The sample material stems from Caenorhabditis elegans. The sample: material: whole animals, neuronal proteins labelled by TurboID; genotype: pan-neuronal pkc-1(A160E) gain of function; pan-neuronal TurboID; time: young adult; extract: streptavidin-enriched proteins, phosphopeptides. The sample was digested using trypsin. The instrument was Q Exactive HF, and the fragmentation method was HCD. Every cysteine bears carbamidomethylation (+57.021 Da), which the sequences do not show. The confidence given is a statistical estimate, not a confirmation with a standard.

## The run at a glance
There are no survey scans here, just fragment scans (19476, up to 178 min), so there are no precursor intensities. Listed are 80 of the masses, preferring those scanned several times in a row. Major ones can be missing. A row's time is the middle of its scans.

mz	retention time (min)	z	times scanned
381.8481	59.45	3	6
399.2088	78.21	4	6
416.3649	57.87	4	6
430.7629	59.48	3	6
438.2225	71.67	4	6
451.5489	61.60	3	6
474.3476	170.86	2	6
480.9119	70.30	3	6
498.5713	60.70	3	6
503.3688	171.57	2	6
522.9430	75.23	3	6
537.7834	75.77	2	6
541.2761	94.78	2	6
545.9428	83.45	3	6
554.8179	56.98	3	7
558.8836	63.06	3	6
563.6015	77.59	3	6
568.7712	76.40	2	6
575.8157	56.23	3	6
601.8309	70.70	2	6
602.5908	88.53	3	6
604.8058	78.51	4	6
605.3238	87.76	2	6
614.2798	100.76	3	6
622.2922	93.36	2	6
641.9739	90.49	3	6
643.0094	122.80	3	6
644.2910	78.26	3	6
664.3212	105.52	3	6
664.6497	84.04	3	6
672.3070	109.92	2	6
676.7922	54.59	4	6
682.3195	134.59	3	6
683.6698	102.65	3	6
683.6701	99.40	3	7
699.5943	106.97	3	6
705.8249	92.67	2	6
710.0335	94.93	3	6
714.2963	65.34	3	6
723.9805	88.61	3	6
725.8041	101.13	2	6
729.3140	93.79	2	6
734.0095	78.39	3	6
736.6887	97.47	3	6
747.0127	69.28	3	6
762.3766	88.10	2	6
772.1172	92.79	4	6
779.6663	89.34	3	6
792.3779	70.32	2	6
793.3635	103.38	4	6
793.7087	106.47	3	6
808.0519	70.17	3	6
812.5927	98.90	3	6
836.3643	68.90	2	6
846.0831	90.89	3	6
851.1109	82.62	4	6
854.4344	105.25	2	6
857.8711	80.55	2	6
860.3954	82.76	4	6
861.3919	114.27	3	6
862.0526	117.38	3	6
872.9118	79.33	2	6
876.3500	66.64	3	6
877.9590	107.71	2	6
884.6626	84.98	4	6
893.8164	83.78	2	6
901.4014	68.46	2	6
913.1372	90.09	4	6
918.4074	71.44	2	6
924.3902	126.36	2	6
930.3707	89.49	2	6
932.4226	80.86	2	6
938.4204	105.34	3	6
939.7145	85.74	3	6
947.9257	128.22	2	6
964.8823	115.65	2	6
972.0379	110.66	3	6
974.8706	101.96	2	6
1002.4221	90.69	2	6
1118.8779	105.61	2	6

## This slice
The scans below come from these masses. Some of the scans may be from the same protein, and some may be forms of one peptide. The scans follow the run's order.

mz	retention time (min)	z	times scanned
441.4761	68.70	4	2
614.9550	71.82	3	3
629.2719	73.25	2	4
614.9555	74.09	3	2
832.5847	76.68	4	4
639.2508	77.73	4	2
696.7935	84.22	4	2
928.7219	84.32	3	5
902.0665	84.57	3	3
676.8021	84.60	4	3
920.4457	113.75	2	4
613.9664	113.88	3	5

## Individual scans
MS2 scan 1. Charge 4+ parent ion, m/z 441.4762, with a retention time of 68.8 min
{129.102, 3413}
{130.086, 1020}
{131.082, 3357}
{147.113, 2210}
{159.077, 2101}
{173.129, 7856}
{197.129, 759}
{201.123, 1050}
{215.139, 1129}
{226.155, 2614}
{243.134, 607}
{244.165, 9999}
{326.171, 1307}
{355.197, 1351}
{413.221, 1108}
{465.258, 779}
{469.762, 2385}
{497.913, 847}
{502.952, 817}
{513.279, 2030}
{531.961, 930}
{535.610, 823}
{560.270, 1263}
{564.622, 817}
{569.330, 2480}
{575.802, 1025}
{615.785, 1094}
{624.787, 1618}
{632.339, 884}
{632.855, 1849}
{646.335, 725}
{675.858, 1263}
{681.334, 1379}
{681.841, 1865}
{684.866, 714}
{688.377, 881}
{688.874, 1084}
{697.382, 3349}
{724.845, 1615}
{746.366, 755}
Candidate: ASIESLNRRS(ph)PVEPK (80%) / ASIES(ph)LNRRSPVEPK (20%)
Source protein: AO13 ankyrin (unc-44, Q17343)
Peak assignments (best match):
{129.102, 3413} y1-H2O
{130.086, 1020} y1-NH3
{131.082, 3357} a2
{147.113, 2210} y1
{159.077, 2101} b2
{173.129, 7856} internal SI-CO
{197.129, 759} internal PV
{201.123, 1050} internal SI
{215.139, 1129} internal IE-CO
{226.155, 2614} y2-H2O
{243.134, 607} internal IE
{244.165, 9999} y2
{326.171, 1307} internal PVE
{355.197, 1351} y3-H2O
{413.221, 1108} ?
{465.258, 779} ?
{469.762, 2385} ?
{497.913, 847} y12+++
{502.952, 817} ?
{513.279, 2030} ?
{531.961, 930} ?
{535.610, 823} y13+++
{560.270, 1263} ?
{564.622, 817} y14+++
{569.330, 2480} y5
{575.802, 1025} ?
{615.785, 1094} ?
{624.787, 1618} ?
{632.339, 884} ?
{632.855, 1849} y11-H3PO4++
{646.335, 725} ?
{675.858, 1263} ?
{681.334, 1379} ?
{681.841, 1865} y11++
{684.866, 714} ?
{688.377, 881} ?
{688.874, 1084} ?
{697.382, 3349} y12-H3PO4++
{724.845, 1615} ?
{746.366, 755} y12++

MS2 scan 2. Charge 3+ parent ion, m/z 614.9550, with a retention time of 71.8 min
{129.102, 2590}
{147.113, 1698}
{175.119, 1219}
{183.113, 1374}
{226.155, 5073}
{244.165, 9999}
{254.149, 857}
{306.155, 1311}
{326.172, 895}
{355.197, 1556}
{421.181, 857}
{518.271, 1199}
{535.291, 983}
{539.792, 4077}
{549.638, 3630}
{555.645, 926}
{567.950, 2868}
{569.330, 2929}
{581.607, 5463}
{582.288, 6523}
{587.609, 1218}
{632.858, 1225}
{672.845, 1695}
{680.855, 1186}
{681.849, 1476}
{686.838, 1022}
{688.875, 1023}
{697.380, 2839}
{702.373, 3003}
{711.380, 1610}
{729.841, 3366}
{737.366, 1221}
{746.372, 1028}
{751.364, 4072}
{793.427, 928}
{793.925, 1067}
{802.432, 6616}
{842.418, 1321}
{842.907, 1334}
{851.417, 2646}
Candidate: AS(ph)IESLNRRS(ph)PVEPK (60%) / AS(ph)IES(ph)LNRRSPVEPK (30%)
Source protein: AO13 ankyrin (unc-44, Q17343)
Peak assignments (best match):
{129.102, 2590} y1-H2O
{147.113, 1698} y1
{175.119, 1219} ?
{183.113, 1374} ?
{226.155, 5073} y2-H2O
{244.165, 9999} y2
{254.149, 857} b3-H3PO4
{306.155, 1311} ?
{326.172, 895} internal PVE
{355.197, 1556} y3-H2O
{421.181, 857} ?
{518.271, 1199} ?
{535.291, 983} ?
{539.792, 4077} ?
{549.638, 3630} ?
{555.645, 926} ?
{567.950, 2868} ?
{569.330, 2929} y5
{581.607, 5463} ?
{582.288, 6523} ?
{587.609, 1218} ?
{632.858, 1225} y11-H3PO4++
{672.845, 1695} y11-H2O++
{680.855, 1186} ?
{681.849, 1476} y11++
{686.838, 1022} b12-H3PO4++
{688.875, 1023} ?
{697.380, 2839} y12-H3PO4++
{702.373, 3003} ?
{711.380, 1610} ?
{729.841, 3366} ?
{737.366, 1221} y12-H2O++
{746.372, 1028} y12++
{751.364, 4072} b13-H3PO4++
{793.427, 928} ?
{793.925, 1067} ?
{802.432, 6616} ?
{842.418, 1321} ?
{842.907, 1334} ?
{851.417, 2646} ?

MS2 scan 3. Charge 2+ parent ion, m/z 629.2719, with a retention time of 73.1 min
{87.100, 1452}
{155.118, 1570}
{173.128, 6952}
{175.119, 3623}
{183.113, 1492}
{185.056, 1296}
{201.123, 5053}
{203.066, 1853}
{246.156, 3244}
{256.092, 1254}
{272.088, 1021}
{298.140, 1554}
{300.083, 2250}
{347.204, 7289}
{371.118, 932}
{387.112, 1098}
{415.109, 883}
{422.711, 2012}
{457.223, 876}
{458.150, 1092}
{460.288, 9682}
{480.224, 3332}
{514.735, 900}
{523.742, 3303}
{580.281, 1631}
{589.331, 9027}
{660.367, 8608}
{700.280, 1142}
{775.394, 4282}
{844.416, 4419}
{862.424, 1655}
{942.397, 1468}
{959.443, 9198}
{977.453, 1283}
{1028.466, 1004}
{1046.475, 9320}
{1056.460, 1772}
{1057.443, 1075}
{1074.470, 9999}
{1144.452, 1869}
Candidate: LSDS(ph)DAELTAR (99%)
Source protein: AO13 ankyrin (unc-44, Q17343)
Peak assignments:
{87.100, 1452} ?
{155.118, 1570} ?
{173.128, 6952} a2
{175.119, 3623} y1
{183.113, 1492} b2-H2O
{185.056, 1296} internal SD-H2O
{201.123, 5053} b2
{203.066, 1853} internal SD
{246.156, 3244} y2
{256.092, 1254} ?
{272.088, 1021} ?
{298.140, 1554} b3-H2O
{300.083, 2250} ?
{347.204, 7289} y3
{371.118, 932} ?
{387.112, 1098} ?
{415.109, 883} ?
{422.711, 2012} y8-H3PO4++
{457.223, 876} ?
{458.150, 1092} ?
{460.288, 9682} y4
{480.224, 3332} y9-H3PO4++
{514.735, 900} ?
{523.742, 3303} y10-H3PO4++
{580.281, 1631} p-H3PO4++
{589.331, 9027} y5
{660.367, 8608} y6
{700.280, 1142} b7-H3PO4
{775.394, 4282} y7
{844.416, 4419} y8-H3PO4
{862.424, 1655} ?
{942.397, 1468} y8
{959.443, 9198} y9-H3PO4
{977.453, 1283} ?
{1028.466, 1004} ?
{1046.475, 9320} y10-H3PO4
{1056.460, 1772} ?
{1057.443, 1075} ?
{1074.470, 9999} ?
{1144.452, 1869} y10

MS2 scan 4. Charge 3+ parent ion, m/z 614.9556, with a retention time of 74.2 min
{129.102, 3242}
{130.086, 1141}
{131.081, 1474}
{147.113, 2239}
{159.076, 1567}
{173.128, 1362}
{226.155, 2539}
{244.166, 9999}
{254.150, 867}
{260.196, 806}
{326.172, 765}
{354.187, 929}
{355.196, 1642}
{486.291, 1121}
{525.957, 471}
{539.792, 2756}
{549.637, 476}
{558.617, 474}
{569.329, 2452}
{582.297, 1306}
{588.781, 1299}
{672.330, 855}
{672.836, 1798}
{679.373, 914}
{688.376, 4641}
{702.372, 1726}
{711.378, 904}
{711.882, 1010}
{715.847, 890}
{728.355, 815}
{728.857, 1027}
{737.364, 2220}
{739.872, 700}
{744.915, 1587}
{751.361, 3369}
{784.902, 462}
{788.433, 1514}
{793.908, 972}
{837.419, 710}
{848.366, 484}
Candidate: ASIES(ph)LNRRS(ph)PVEPK (99%)
Source protein: AO13 ankyrin (unc-44, Q17343)
Peak assignments:
{129.102, 3242} y1-H2O
{130.086, 1141} y1-NH3
{131.081, 1474} a2
{147.113, 2239} y1
{159.076, 1567} b2
{173.128, 1362} ?
{226.155, 2539} y2-H2O
{244.166, 9999} y2
{254.150, 867} b3-H2O
{260.196, 806} ?
{326.172, 765} internal PVE
{354.187, 929} ?
{355.196, 1642} y3-H2O
{486.291, 1121} ?
{525.957, 471} ?
{539.792, 2756} ?
{549.637, 476} ?
{558.617, 474} ?
{569.329, 2452} y5
{582.297, 1306} p-H3PO4+++
{588.781, 1299} b10-H3PO4++
{672.330, 855} ?
{672.836, 1798} y11-H3PO4++
{679.373, 914} ?
{688.376, 4641} ?
{702.372, 1726} ?
{711.378, 904} ?
{711.882, 1010} ?
{715.847, 890} ?
{728.355, 815} ?
{728.857, 1027} ?
{737.364, 2220} y12-H3PO4++
{739.872, 700} ?
{744.915, 1587} ?
{751.361, 3369} b13-H3PO4++
{784.902, 462} ?
{788.433, 1514} ?
{793.908, 972} y13-H3PO4++
{837.419, 710} y14-H3PO4++
{848.366, 484} ?

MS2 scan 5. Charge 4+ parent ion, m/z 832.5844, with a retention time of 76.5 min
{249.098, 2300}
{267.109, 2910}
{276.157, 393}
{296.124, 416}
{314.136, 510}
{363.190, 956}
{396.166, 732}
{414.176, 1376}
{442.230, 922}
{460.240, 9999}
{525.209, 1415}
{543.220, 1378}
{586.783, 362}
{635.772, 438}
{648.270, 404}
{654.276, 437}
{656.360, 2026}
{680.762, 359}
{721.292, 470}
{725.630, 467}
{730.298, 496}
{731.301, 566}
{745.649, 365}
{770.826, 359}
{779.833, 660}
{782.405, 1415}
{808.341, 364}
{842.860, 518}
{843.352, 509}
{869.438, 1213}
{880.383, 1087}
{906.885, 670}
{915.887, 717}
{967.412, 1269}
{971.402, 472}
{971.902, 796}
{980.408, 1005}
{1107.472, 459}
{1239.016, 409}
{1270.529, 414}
Candidate: EHFEPEDDHSHVVGSQEYS(ph)ASGS(ph)PVPSEK (90%)
Source protein: AO13 ankyrin (unc-44, Q17343)
Peak assignments:
{249.098, 2300} b2-H2O
{267.109, 2910} b2
{276.157, 393} y2
{296.124, 416} internal PSE-H2O
{314.136, 510} internal PSE
{363.190, 956} y3
{396.166, 732} b3-H2O
{414.176, 1376} b3
{442.230, 922} y4-H2O
{460.240, 9999} y4
{525.209, 1415} b4-H2O
{543.220, 1378} b4
{586.783, 362} ?
{635.772, 438} y12-H3PO4++
{648.270, 404} ?
{654.276, 437} ?
{656.360, 2026} y6
{680.762, 359} b11++
{721.292, 470} b12-H2O++
{725.630, 467} ?
{730.298, 496} b12++
{731.301, 566} y20+++
{745.649, 365} ?
{770.826, 359} b13-H2O++
{779.833, 660} b13++
{782.405, 1415} y8-H3PO4
{808.341, 364} b14++
{842.860, 518} b15-H2O++
{843.352, 509} ?
{869.438, 1213} y9-H3PO4
{880.383, 1087} y8
{906.885, 670} b16-H2O++
{915.887, 717} b16++
{967.412, 1269} y9
{971.402, 472} b17-H2O++
{971.902, 796} b17-NH3++
{980.408, 1005} b17++
{1107.472, 459} y11-H3PO4
{1239.016, 409} ?
{1270.529, 414} y12-H3PO4

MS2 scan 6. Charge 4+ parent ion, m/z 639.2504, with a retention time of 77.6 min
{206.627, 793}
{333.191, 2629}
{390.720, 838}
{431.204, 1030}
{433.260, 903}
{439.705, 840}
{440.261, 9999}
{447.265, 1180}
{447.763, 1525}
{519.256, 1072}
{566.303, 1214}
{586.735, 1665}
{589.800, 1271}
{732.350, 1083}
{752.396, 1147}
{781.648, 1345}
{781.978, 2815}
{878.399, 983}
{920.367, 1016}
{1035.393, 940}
Candidate: IS(ph)FGHADESDDKHDGDNDGEWK (30%) / ISFGHADES(ph)DDKHDGDNDGEWK (30%)
Source protein: AO13 ankyrin (unc-44, Q17343), if the peptide is right
Peak assignments (best match):
{206.627, 793} ?
{333.191, 2629} y2
{390.720, 838} ?
{431.204, 1030} ?
{433.260, 903} ?
{439.705, 840} ?
{440.261, 9999} ?
{447.265, 1180} ?
{447.763, 1525} ?
{519.256, 1072} y4
{566.303, 1214} ?
{586.735, 1665} y10++
{589.800, 1271} ?
{732.350, 1083} ?
{752.396, 1147} ?
{781.648, 1345} ?
{781.978, 2815} ?
{878.399, 983} ?
{920.367, 1016} y8
{1035.393, 940} y9

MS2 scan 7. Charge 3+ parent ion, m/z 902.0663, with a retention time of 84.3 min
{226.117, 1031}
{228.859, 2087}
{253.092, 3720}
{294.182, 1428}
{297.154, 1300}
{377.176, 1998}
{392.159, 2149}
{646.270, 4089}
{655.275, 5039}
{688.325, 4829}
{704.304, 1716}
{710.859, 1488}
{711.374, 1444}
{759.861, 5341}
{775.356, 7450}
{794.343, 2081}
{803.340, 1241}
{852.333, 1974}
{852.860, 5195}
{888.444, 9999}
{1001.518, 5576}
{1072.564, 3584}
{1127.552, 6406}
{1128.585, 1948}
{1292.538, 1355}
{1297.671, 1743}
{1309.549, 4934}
Candidate: DHDQERQETST(ph)PQAILSPVDSDR (55%) / DHDQERQETS(ph)TPQAILSPVDSDR (20%) / DHDQERQET(ph)STPQAILSPVDSDR (10%)
Source protein: AO13 ankyrin (unc-44, Q17343)
Peak assignments (best match):
{226.117, 1031} internal PQ
{228.859, 2087} ?
{253.092, 3720} b2
{294.182, 1428} ?
{297.154, 1300} internal PQA
{377.176, 1998} y3
{392.159, 2149} ?
{646.270, 4089} ?
{655.275, 5039} b11-H3PO4++
{688.325, 4829} y6
{704.304, 1716} ?
{710.859, 1488} ?
{711.374, 1444} ?
{759.861, 5341} ?
{775.356, 7450} y7
{794.343, 2081} ?
{803.340, 1241} b14-H3PO4++
{852.333, 1974} b14++
{852.860, 5195} ?
{888.444, 9999} y8
{1001.518, 5576} y9
{1072.564, 3584} y10
{1127.552, 6406} ?
{1128.585, 1948} ?
{1292.538, 1355} ?
{1297.671, 1743} y12
{1309.549, 4934} b11-H3PO4

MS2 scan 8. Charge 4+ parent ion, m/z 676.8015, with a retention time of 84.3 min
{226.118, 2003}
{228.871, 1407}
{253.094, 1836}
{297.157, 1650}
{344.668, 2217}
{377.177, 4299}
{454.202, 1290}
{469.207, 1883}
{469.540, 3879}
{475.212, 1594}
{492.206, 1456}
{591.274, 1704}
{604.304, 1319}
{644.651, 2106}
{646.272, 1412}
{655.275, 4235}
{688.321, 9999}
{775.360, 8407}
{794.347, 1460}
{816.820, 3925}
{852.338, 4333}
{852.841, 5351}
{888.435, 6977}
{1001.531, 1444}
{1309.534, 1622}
Candidate: DHDQERQETST(ph)PQAILSPVDSDR (50%) / DHDQERQETS(ph)TPQAILSPVDSDR (20%) / DHDQERQET(ph)STPQAILSPVDSDR (20%)
Source protein: AO13 ankyrin (unc-44, Q17343)
Peak assignments (best match):
{226.118, 2003} internal PQ
{228.871, 1407} ?
{253.094, 1836} b2
{297.157, 1650} internal PQA
{344.668, 2217} y6++
{377.177, 4299} y3
{454.202, 1290} ?
{469.207, 1883} ?
{469.540, 3879} ?
{475.212, 1594} ?
{492.206, 1456} y4
{591.274, 1704} y5
{604.304, 1319} ?
{644.651, 2106} ?
{646.272, 1412} ?
{655.275, 4235} b11-H3PO4++
{688.321, 9999} y6
{775.360, 8407} y7
{794.347, 1460} ?
{816.820, 3925} b13++
{852.338, 4333} b14++
{852.841, 5351} b14++ iso1
{888.435, 6977} ?
{1001.531, 1444} y9
{1309.534, 1622} b11-H3PO4

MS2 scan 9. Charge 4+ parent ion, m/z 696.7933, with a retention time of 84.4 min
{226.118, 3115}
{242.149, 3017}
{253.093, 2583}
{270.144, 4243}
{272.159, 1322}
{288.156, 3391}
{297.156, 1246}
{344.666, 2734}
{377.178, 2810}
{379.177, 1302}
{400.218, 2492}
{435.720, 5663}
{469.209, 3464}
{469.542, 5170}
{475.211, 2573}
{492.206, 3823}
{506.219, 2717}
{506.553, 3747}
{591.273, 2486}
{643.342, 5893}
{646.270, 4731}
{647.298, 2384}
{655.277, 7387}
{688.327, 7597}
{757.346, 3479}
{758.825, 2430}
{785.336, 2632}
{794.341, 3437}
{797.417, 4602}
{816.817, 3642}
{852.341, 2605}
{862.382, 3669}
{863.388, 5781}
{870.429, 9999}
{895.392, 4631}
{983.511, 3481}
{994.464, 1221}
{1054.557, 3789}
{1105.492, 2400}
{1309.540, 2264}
Candidate: DHDQERQETST(ph)PQAILS(ph)PVDSDR (45%) / DHDQERQETS(ph)TPQAILS(ph)PVDSDR (25%) / DHDQERQET(ph)STPQAILS(ph)PVDSDR (20%)
Source protein: AO13 ankyrin (unc-44, Q17343)
Peak assignments (best match):
{226.118, 3115} internal PQ
{242.149, 3017} ?
{253.093, 2583} b2
{270.144, 4243} ?
{272.159, 1322} ?
{288.156, 3391} ?
{297.156, 1246} internal PQA
{344.666, 2734} y6++
{377.178, 2810} y3
{379.177, 1302} y7-H3PO4++
{400.218, 2492} ?
{435.720, 5663} y8-H3PO4++
{469.209, 3464} ?
{469.542, 5170} ?
{475.211, 2573} ?
{492.206, 3823} y4
{506.219, 2717} ?
{506.553, 3747} ?
{591.273, 2486} y5
{643.342, 5893} ?
{646.270, 4731} ?
{647.298, 2384} ?
{655.277, 7387} b11-H3PO4++
{688.327, 7597} y6
{757.346, 3479} y7-H3PO4
{758.825, 2430} ?
{785.336, 2632} ?
{794.341, 3437} ?
{797.417, 4602} ?
{816.817, 3642} b13++
{852.341, 2605} b14++
{862.382, 3669} ?
{863.388, 5781} ?
{870.429, 9999} y8-H3PO4
{895.392, 4631} ?
{983.511, 3481} y9-H3PO4
{994.464, 1221} ?
{1054.557, 3789} y10-H3PO4
{1105.492, 2400} ?
{1309.540, 2264} b11-H3PO4

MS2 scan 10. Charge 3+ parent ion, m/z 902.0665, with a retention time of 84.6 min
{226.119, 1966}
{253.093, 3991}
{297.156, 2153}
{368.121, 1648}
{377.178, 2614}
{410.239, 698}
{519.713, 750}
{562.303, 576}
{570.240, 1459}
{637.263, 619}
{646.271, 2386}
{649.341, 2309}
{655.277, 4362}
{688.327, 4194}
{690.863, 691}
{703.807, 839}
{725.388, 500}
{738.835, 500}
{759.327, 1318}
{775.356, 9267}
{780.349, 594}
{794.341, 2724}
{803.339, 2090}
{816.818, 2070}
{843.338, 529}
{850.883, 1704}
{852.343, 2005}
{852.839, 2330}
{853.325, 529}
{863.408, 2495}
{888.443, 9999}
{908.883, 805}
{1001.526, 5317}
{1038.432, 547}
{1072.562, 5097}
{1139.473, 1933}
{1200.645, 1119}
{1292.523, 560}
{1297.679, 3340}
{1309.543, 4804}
Candidate: DHDQERQETST(ph)PQAILSPVDSDR (80%) / DHDQERQETS(ph)TPQAILSPVDSDR (15%)
Source protein: AO13 ankyrin (unc-44, Q17343)
Peak assignments (best match):
{226.119, 1966} internal PQ
{253.093, 3991} b2
{297.156, 2153} internal PQA
{368.121, 1648} b3
{377.178, 2614} y3
{410.239, 698} internal PQAI
{519.713, 750} b8++
{562.303, 576} ?
{570.240, 1459} b9++
{637.263, 619} ?
{646.271, 2386} ?
{649.341, 2309} y12++
{655.277, 4362} b11-H3PO4++
{688.327, 4194} y6
{690.863, 691} y13-H3PO4++
{703.807, 839} b12-H3PO4++
{725.388, 500} ?
{738.835, 500} ?
{759.327, 1318} ?
{775.356, 9267} y7
{780.349, 594} ?
{794.341, 2724} ?
{803.339, 2090} b14-H3PO4++
{816.818, 2070} b13++
{843.338, 529} b14-H2O++
{850.883, 1704} ?
{852.343, 2005} b14++
{852.839, 2330} b14++ iso1
{853.325, 529} ?
{863.408, 2495} ?
{888.443, 9999} y8
{908.883, 805} b15++
{1001.526, 5317} y9
{1038.432, 547} b8
{1072.562, 5097} y10
{1139.473, 1933} b9
{1200.645, 1119} ?
{1292.523, 560} ?
{1297.679, 3340} y12
{1309.543, 4804} b11-H3PO4

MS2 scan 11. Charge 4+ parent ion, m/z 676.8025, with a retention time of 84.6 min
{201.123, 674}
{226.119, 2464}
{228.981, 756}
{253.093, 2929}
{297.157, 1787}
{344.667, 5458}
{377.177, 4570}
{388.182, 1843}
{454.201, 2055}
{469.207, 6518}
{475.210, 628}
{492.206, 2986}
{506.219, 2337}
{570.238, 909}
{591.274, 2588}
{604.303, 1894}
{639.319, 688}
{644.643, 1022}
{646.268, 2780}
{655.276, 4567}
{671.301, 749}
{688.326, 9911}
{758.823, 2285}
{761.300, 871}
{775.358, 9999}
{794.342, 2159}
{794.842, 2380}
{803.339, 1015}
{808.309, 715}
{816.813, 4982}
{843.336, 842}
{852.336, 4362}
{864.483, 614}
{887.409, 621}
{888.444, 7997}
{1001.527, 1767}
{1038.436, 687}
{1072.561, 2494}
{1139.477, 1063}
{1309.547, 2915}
Candidate: DHDQERQETST(ph)PQAILSPVDSDR (65%) / DHDQERQETS(ph)TPQAILSPVDSDR (30%)
Source protein: AO13 ankyrin (unc-44, Q17343)
Peak assignments (best match):
{201.123, 674} internal LS
{226.119, 2464} internal PQ
{228.981, 756} ?
{253.093, 2929} b2
{297.157, 1787} internal PQA
{344.667, 5458} y6++
{377.177, 4570} y3
{388.182, 1843} y7++
{454.201, 2055} ?
{469.207, 6518} ?
{475.210, 628} ?
{492.206, 2986} y4
{506.219, 2337} ?
{570.238, 909} b9++
{591.274, 2588} y5
{604.303, 1894} ?
{639.319, 688} ?
{644.643, 1022} ?
{646.268, 2780} ?
{655.276, 4567} b11-H3PO4++
{671.301, 749} y6-NH3
{688.326, 9911} y6
{758.823, 2285} ?
{761.300, 871} ?
{775.358, 9999} y7
{794.342, 2159} ?
{794.842, 2380} ?
{803.339, 1015} b14-H3PO4++
{808.309, 715} b13-NH3++
{816.813, 4982} b13++
{843.336, 842} b14-H2O++
{852.336, 4362} b14++
{864.483, 614} ?
{887.409, 621} ?
{888.444, 7997} y8
{1001.527, 1767} y9
{1038.436, 687} b8
{1072.561, 2494} y10
{1139.477, 1063} b9
{1309.547, 2915} b11-H3PO4

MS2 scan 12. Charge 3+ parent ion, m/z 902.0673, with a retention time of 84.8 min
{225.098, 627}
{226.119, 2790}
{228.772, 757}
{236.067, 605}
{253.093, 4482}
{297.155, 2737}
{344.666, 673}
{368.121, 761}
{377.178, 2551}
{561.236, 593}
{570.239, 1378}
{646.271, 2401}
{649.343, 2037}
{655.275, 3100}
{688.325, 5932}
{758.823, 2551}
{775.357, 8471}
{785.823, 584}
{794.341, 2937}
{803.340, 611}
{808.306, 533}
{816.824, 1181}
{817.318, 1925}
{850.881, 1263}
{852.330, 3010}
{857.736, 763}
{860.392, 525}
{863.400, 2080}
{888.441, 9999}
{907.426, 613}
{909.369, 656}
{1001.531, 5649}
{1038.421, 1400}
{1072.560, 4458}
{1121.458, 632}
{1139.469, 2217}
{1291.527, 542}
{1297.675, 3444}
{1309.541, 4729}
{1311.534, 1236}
Candidate: DHDQERQETST(ph)PQAILSPVDSDR (70%) / DHDQERQETS(ph)TPQAILSPVDSDR (25%)
Source protein: AO13 ankyrin (unc-44, Q17343)
Peak assignments (best match):
{225.098, 627} a2
{226.119, 2790} internal PQ
{228.772, 757} ?
{236.067, 605} ?
{253.093, 4482} b2
{297.155, 2737} internal PQA
{344.666, 673} y6++
{368.121, 761} b3
{377.178, 2551} y3
{561.236, 593} b9-H2O++
{570.239, 1378} b9++
{646.271, 2401} ?
{649.343, 2037} y12++
{655.275, 3100} b11-H3PO4++
{688.325, 5932} y6
{758.823, 2551} ?
{775.357, 8471} y7
{785.823, 584} ?
{794.341, 2937} ?
{803.340, 611} b14-H3PO4++
{808.306, 533} b13-NH3++
{816.824, 1181} b13++
{817.318, 1925} b13++ iso1
{850.881, 1263} ?
{852.330, 3010} b14++
{857.736, 763} ?
{860.392, 525} ?
{863.400, 2080} ?
{888.441, 9999} y8
{907.426, 613} ?
{909.369, 656} ?
{1001.531, 5649} y9
{1038.421, 1400} b8
{1072.560, 4458} y10
{1121.458, 632} b9-H2O
{1139.469, 2217} b9
{1291.527, 542} ?
{1297.675, 3444} y12
{1309.541, 4729} b11-H3PO4
{1311.534, 1236} ?

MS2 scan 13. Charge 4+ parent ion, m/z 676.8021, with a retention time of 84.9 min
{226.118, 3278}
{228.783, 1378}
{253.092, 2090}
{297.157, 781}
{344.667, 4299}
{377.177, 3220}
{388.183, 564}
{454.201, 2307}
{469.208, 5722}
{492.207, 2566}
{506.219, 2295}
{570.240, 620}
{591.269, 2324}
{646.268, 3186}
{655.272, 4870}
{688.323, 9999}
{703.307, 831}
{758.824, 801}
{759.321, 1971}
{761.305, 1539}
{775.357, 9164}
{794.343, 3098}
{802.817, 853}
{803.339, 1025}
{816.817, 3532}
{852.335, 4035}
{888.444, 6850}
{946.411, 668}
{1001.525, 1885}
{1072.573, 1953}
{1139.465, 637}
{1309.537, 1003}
Candidate: DHDQERQETST(ph)PQAILSPVDSDR (70%) / DHDQERQETS(ph)TPQAILSPVDSDR (25%)
Source protein: AO13 ankyrin (unc-44, Q17343)
Peak assignments (best match):
{226.118, 3278} internal PQ
{228.783, 1378} ?
{253.092, 2090} b2
{297.157, 781} internal PQA
{344.667, 4299} y6++
{377.177, 3220} y3
{388.183, 564} y7++
{454.201, 2307} ?
{469.208, 5722} ?
{492.207, 2566} y4
{506.219, 2295} ?
{570.240, 620} b9++
{591.269, 2324} y5
{646.268, 3186} ?
{655.272, 4870} b11-H3PO4++
{688.323, 9999} y6
{703.307, 831} ?
{758.824, 801} ?
{759.321, 1971} ?
{761.305, 1539} ?
{775.357, 9164} y7
{794.343, 3098} ?
{802.817, 853} ?
{803.339, 1025} b14-H3PO4++
{816.817, 3532} b13++
{852.335, 4035} b14++
{888.444, 6850} y8
{946.411, 668} ?
{1001.525, 1885} y9
{1072.573, 1953} y10
{1139.465, 637} b9
{1309.537, 1003} b11-H3PO4

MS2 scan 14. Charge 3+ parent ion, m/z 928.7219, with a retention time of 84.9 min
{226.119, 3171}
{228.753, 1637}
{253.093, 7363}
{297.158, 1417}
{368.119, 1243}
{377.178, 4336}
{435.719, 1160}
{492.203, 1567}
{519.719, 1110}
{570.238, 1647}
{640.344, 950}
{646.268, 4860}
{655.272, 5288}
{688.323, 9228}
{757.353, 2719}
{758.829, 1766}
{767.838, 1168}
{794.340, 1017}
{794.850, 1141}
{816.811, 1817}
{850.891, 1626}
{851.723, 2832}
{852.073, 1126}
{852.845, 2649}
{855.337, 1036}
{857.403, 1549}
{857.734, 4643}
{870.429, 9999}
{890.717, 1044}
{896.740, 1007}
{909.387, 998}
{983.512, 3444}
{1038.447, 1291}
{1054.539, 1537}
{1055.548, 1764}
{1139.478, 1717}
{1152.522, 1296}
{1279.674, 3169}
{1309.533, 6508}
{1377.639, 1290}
Candidate: DHDQERQETST(ph)PQAILS(ph)PVDSDR (80%) / DHDQERQETS(ph)TPQAILS(ph)PVDSDR (15%)
Source protein: AO13 ankyrin (unc-44, Q17343)
Peak assignments (best match):
{226.119, 3171} internal PQ
{228.753, 1637} ?
{253.093, 7363} b2
{297.158, 1417} internal PQA
{368.119, 1243} b3
{377.178, 4336} y3
{435.719, 1160} y8-H3PO4++
{492.203, 1567} y4
{519.719, 1110} b8++
{570.238, 1647} b9++
{640.344, 950} y12-H3PO4++
{646.268, 4860} ?
{655.272, 5288} b11-H3PO4++
{688.323, 9228} y6
{757.353, 2719} y7-H3PO4
{758.829, 1766} ?
{767.838, 1168} b13-H3PO4++
{794.340, 1017} ?
{794.850, 1141} ?
{816.811, 1817} b13++
{850.891, 1626} ?
{851.723, 2832} ?
{852.073, 1126} ?
{852.845, 2649} ?
{855.337, 1036} y7
{857.403, 1549} ?
{857.734, 4643} ?
{870.429, 9999} y8-H3PO4
{890.717, 1044} ?
{896.740, 1007} ?
{909.387, 998} b7
{983.512, 3444} y9-H3PO4
{1038.447, 1291} ?
{1054.539, 1537} y10-H3PO4
{1055.548, 1764} y10-H3PO4 iso1
{1139.478, 1717} b9
{1152.522, 1296} y10
{1279.674, 3169} y12-H3PO4
{1309.533, 6508} b11-H3PO4
{1377.639, 1290} y12

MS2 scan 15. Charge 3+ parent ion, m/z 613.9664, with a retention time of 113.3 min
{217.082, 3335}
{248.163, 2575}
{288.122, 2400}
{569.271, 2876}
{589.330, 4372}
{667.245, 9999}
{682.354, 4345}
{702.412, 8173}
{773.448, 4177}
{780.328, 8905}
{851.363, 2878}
Candidate: RS(ph)VEDLASEALQNVTK (90%)
Source protein: AO13 ankyrin (unc-44, Q17343)
Peak assignments:
{217.082, 3335} internal SE
{248.163, 2575} y2
{288.122, 2400} ?
{569.271, 2876} b5-H3PO4
{589.330, 4372} y5
{667.245, 9999} b5
{682.354, 4345} b6-H3PO4
{702.412, 8173} y6
{773.448, 4177} y7
{780.328, 8905} b6
{851.363, 2878} b7

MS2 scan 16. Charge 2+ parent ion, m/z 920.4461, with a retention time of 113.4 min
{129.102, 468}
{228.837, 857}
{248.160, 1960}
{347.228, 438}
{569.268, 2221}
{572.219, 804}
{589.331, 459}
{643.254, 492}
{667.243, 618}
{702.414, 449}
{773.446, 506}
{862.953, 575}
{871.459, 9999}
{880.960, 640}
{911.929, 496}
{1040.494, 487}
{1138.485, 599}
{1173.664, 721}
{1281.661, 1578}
Same neutral mass as scan 15, at another charge and at about the same time. Recurring here: that scan's b5, y2, y5, y6 and y7.
Candidate: RS(ph)VEDLASEALQNVTK (90%)
Source protein: AO13 ankyrin (unc-44, Q17343)
Peak assignments:
{129.102, 468} y1-H2O
{228.837, 857} ?
{248.160, 1960} y2
{347.228, 438} y3
{569.268, 2221} b5-H3PO4
{572.219, 804} ?
{589.331, 459} y5
{643.254, 492} ?
{667.243, 618} b5
{702.414, 449} y6
{773.446, 506} y7
{862.953, 575} ?
{871.459, 9999} p-H3PO4++
{880.960, 640} ?
{911.929, 496} p-NH3++
{1040.494, 487} b10-H3PO4
{1138.485, 599} b10
{1173.664, 721} ?
{1281.661, 1578} b12-H3PO4

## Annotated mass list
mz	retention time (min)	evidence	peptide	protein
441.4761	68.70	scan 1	ASIESLNRRS(ph)PVEPK (site uncertain)	unc-44
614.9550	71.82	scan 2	AS(ph)IESLNRRS(ph)PVEPK (site uncertain)	unc-44
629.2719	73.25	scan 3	LSDS(ph)DAELTAR	unc-44
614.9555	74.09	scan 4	ASIES(ph)LNRRS(ph)PVEPK	unc-44
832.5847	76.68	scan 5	EHFEPEDDHSHVVGSQEYS(ph)ASGS(ph)PVPSEK	unc-44
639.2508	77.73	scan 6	IS(ph)FGHADESDDKHDGDNDGEWK (only a guess)	unc-44, if the peptide is right
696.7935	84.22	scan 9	DHDQERQETST(ph)PQAILS(ph)PVDSDR (site uncertain)	unc-44
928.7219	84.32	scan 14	DHDQERQETST(ph)PQAILS(ph)PVDSDR (site uncertain)	unc-44
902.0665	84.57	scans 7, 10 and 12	DHDQERQETST(ph)PQAILSPVDSDR (site uncertain)	unc-44
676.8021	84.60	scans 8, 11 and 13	DHDQERQETST(ph)PQAILSPVDSDR (site uncertain)	unc-44
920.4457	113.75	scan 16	RS(ph)VEDLASEALQNVTK	unc-44
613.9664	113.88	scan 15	RS(ph)VEDLASEALQNVTK	unc-44

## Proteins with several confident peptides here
- Scans 1, 2, 3, 4, 5, 7, 8, 9, 10, 11, 12, 13, 14, 15 and 16: 5 peptides of AO13 ankyrin (unc-44, Q17343). These scans cover residues 5793-5821, 6063-6093 and 6325-6358 of its 6994 residues. Scan 6 may belong here too.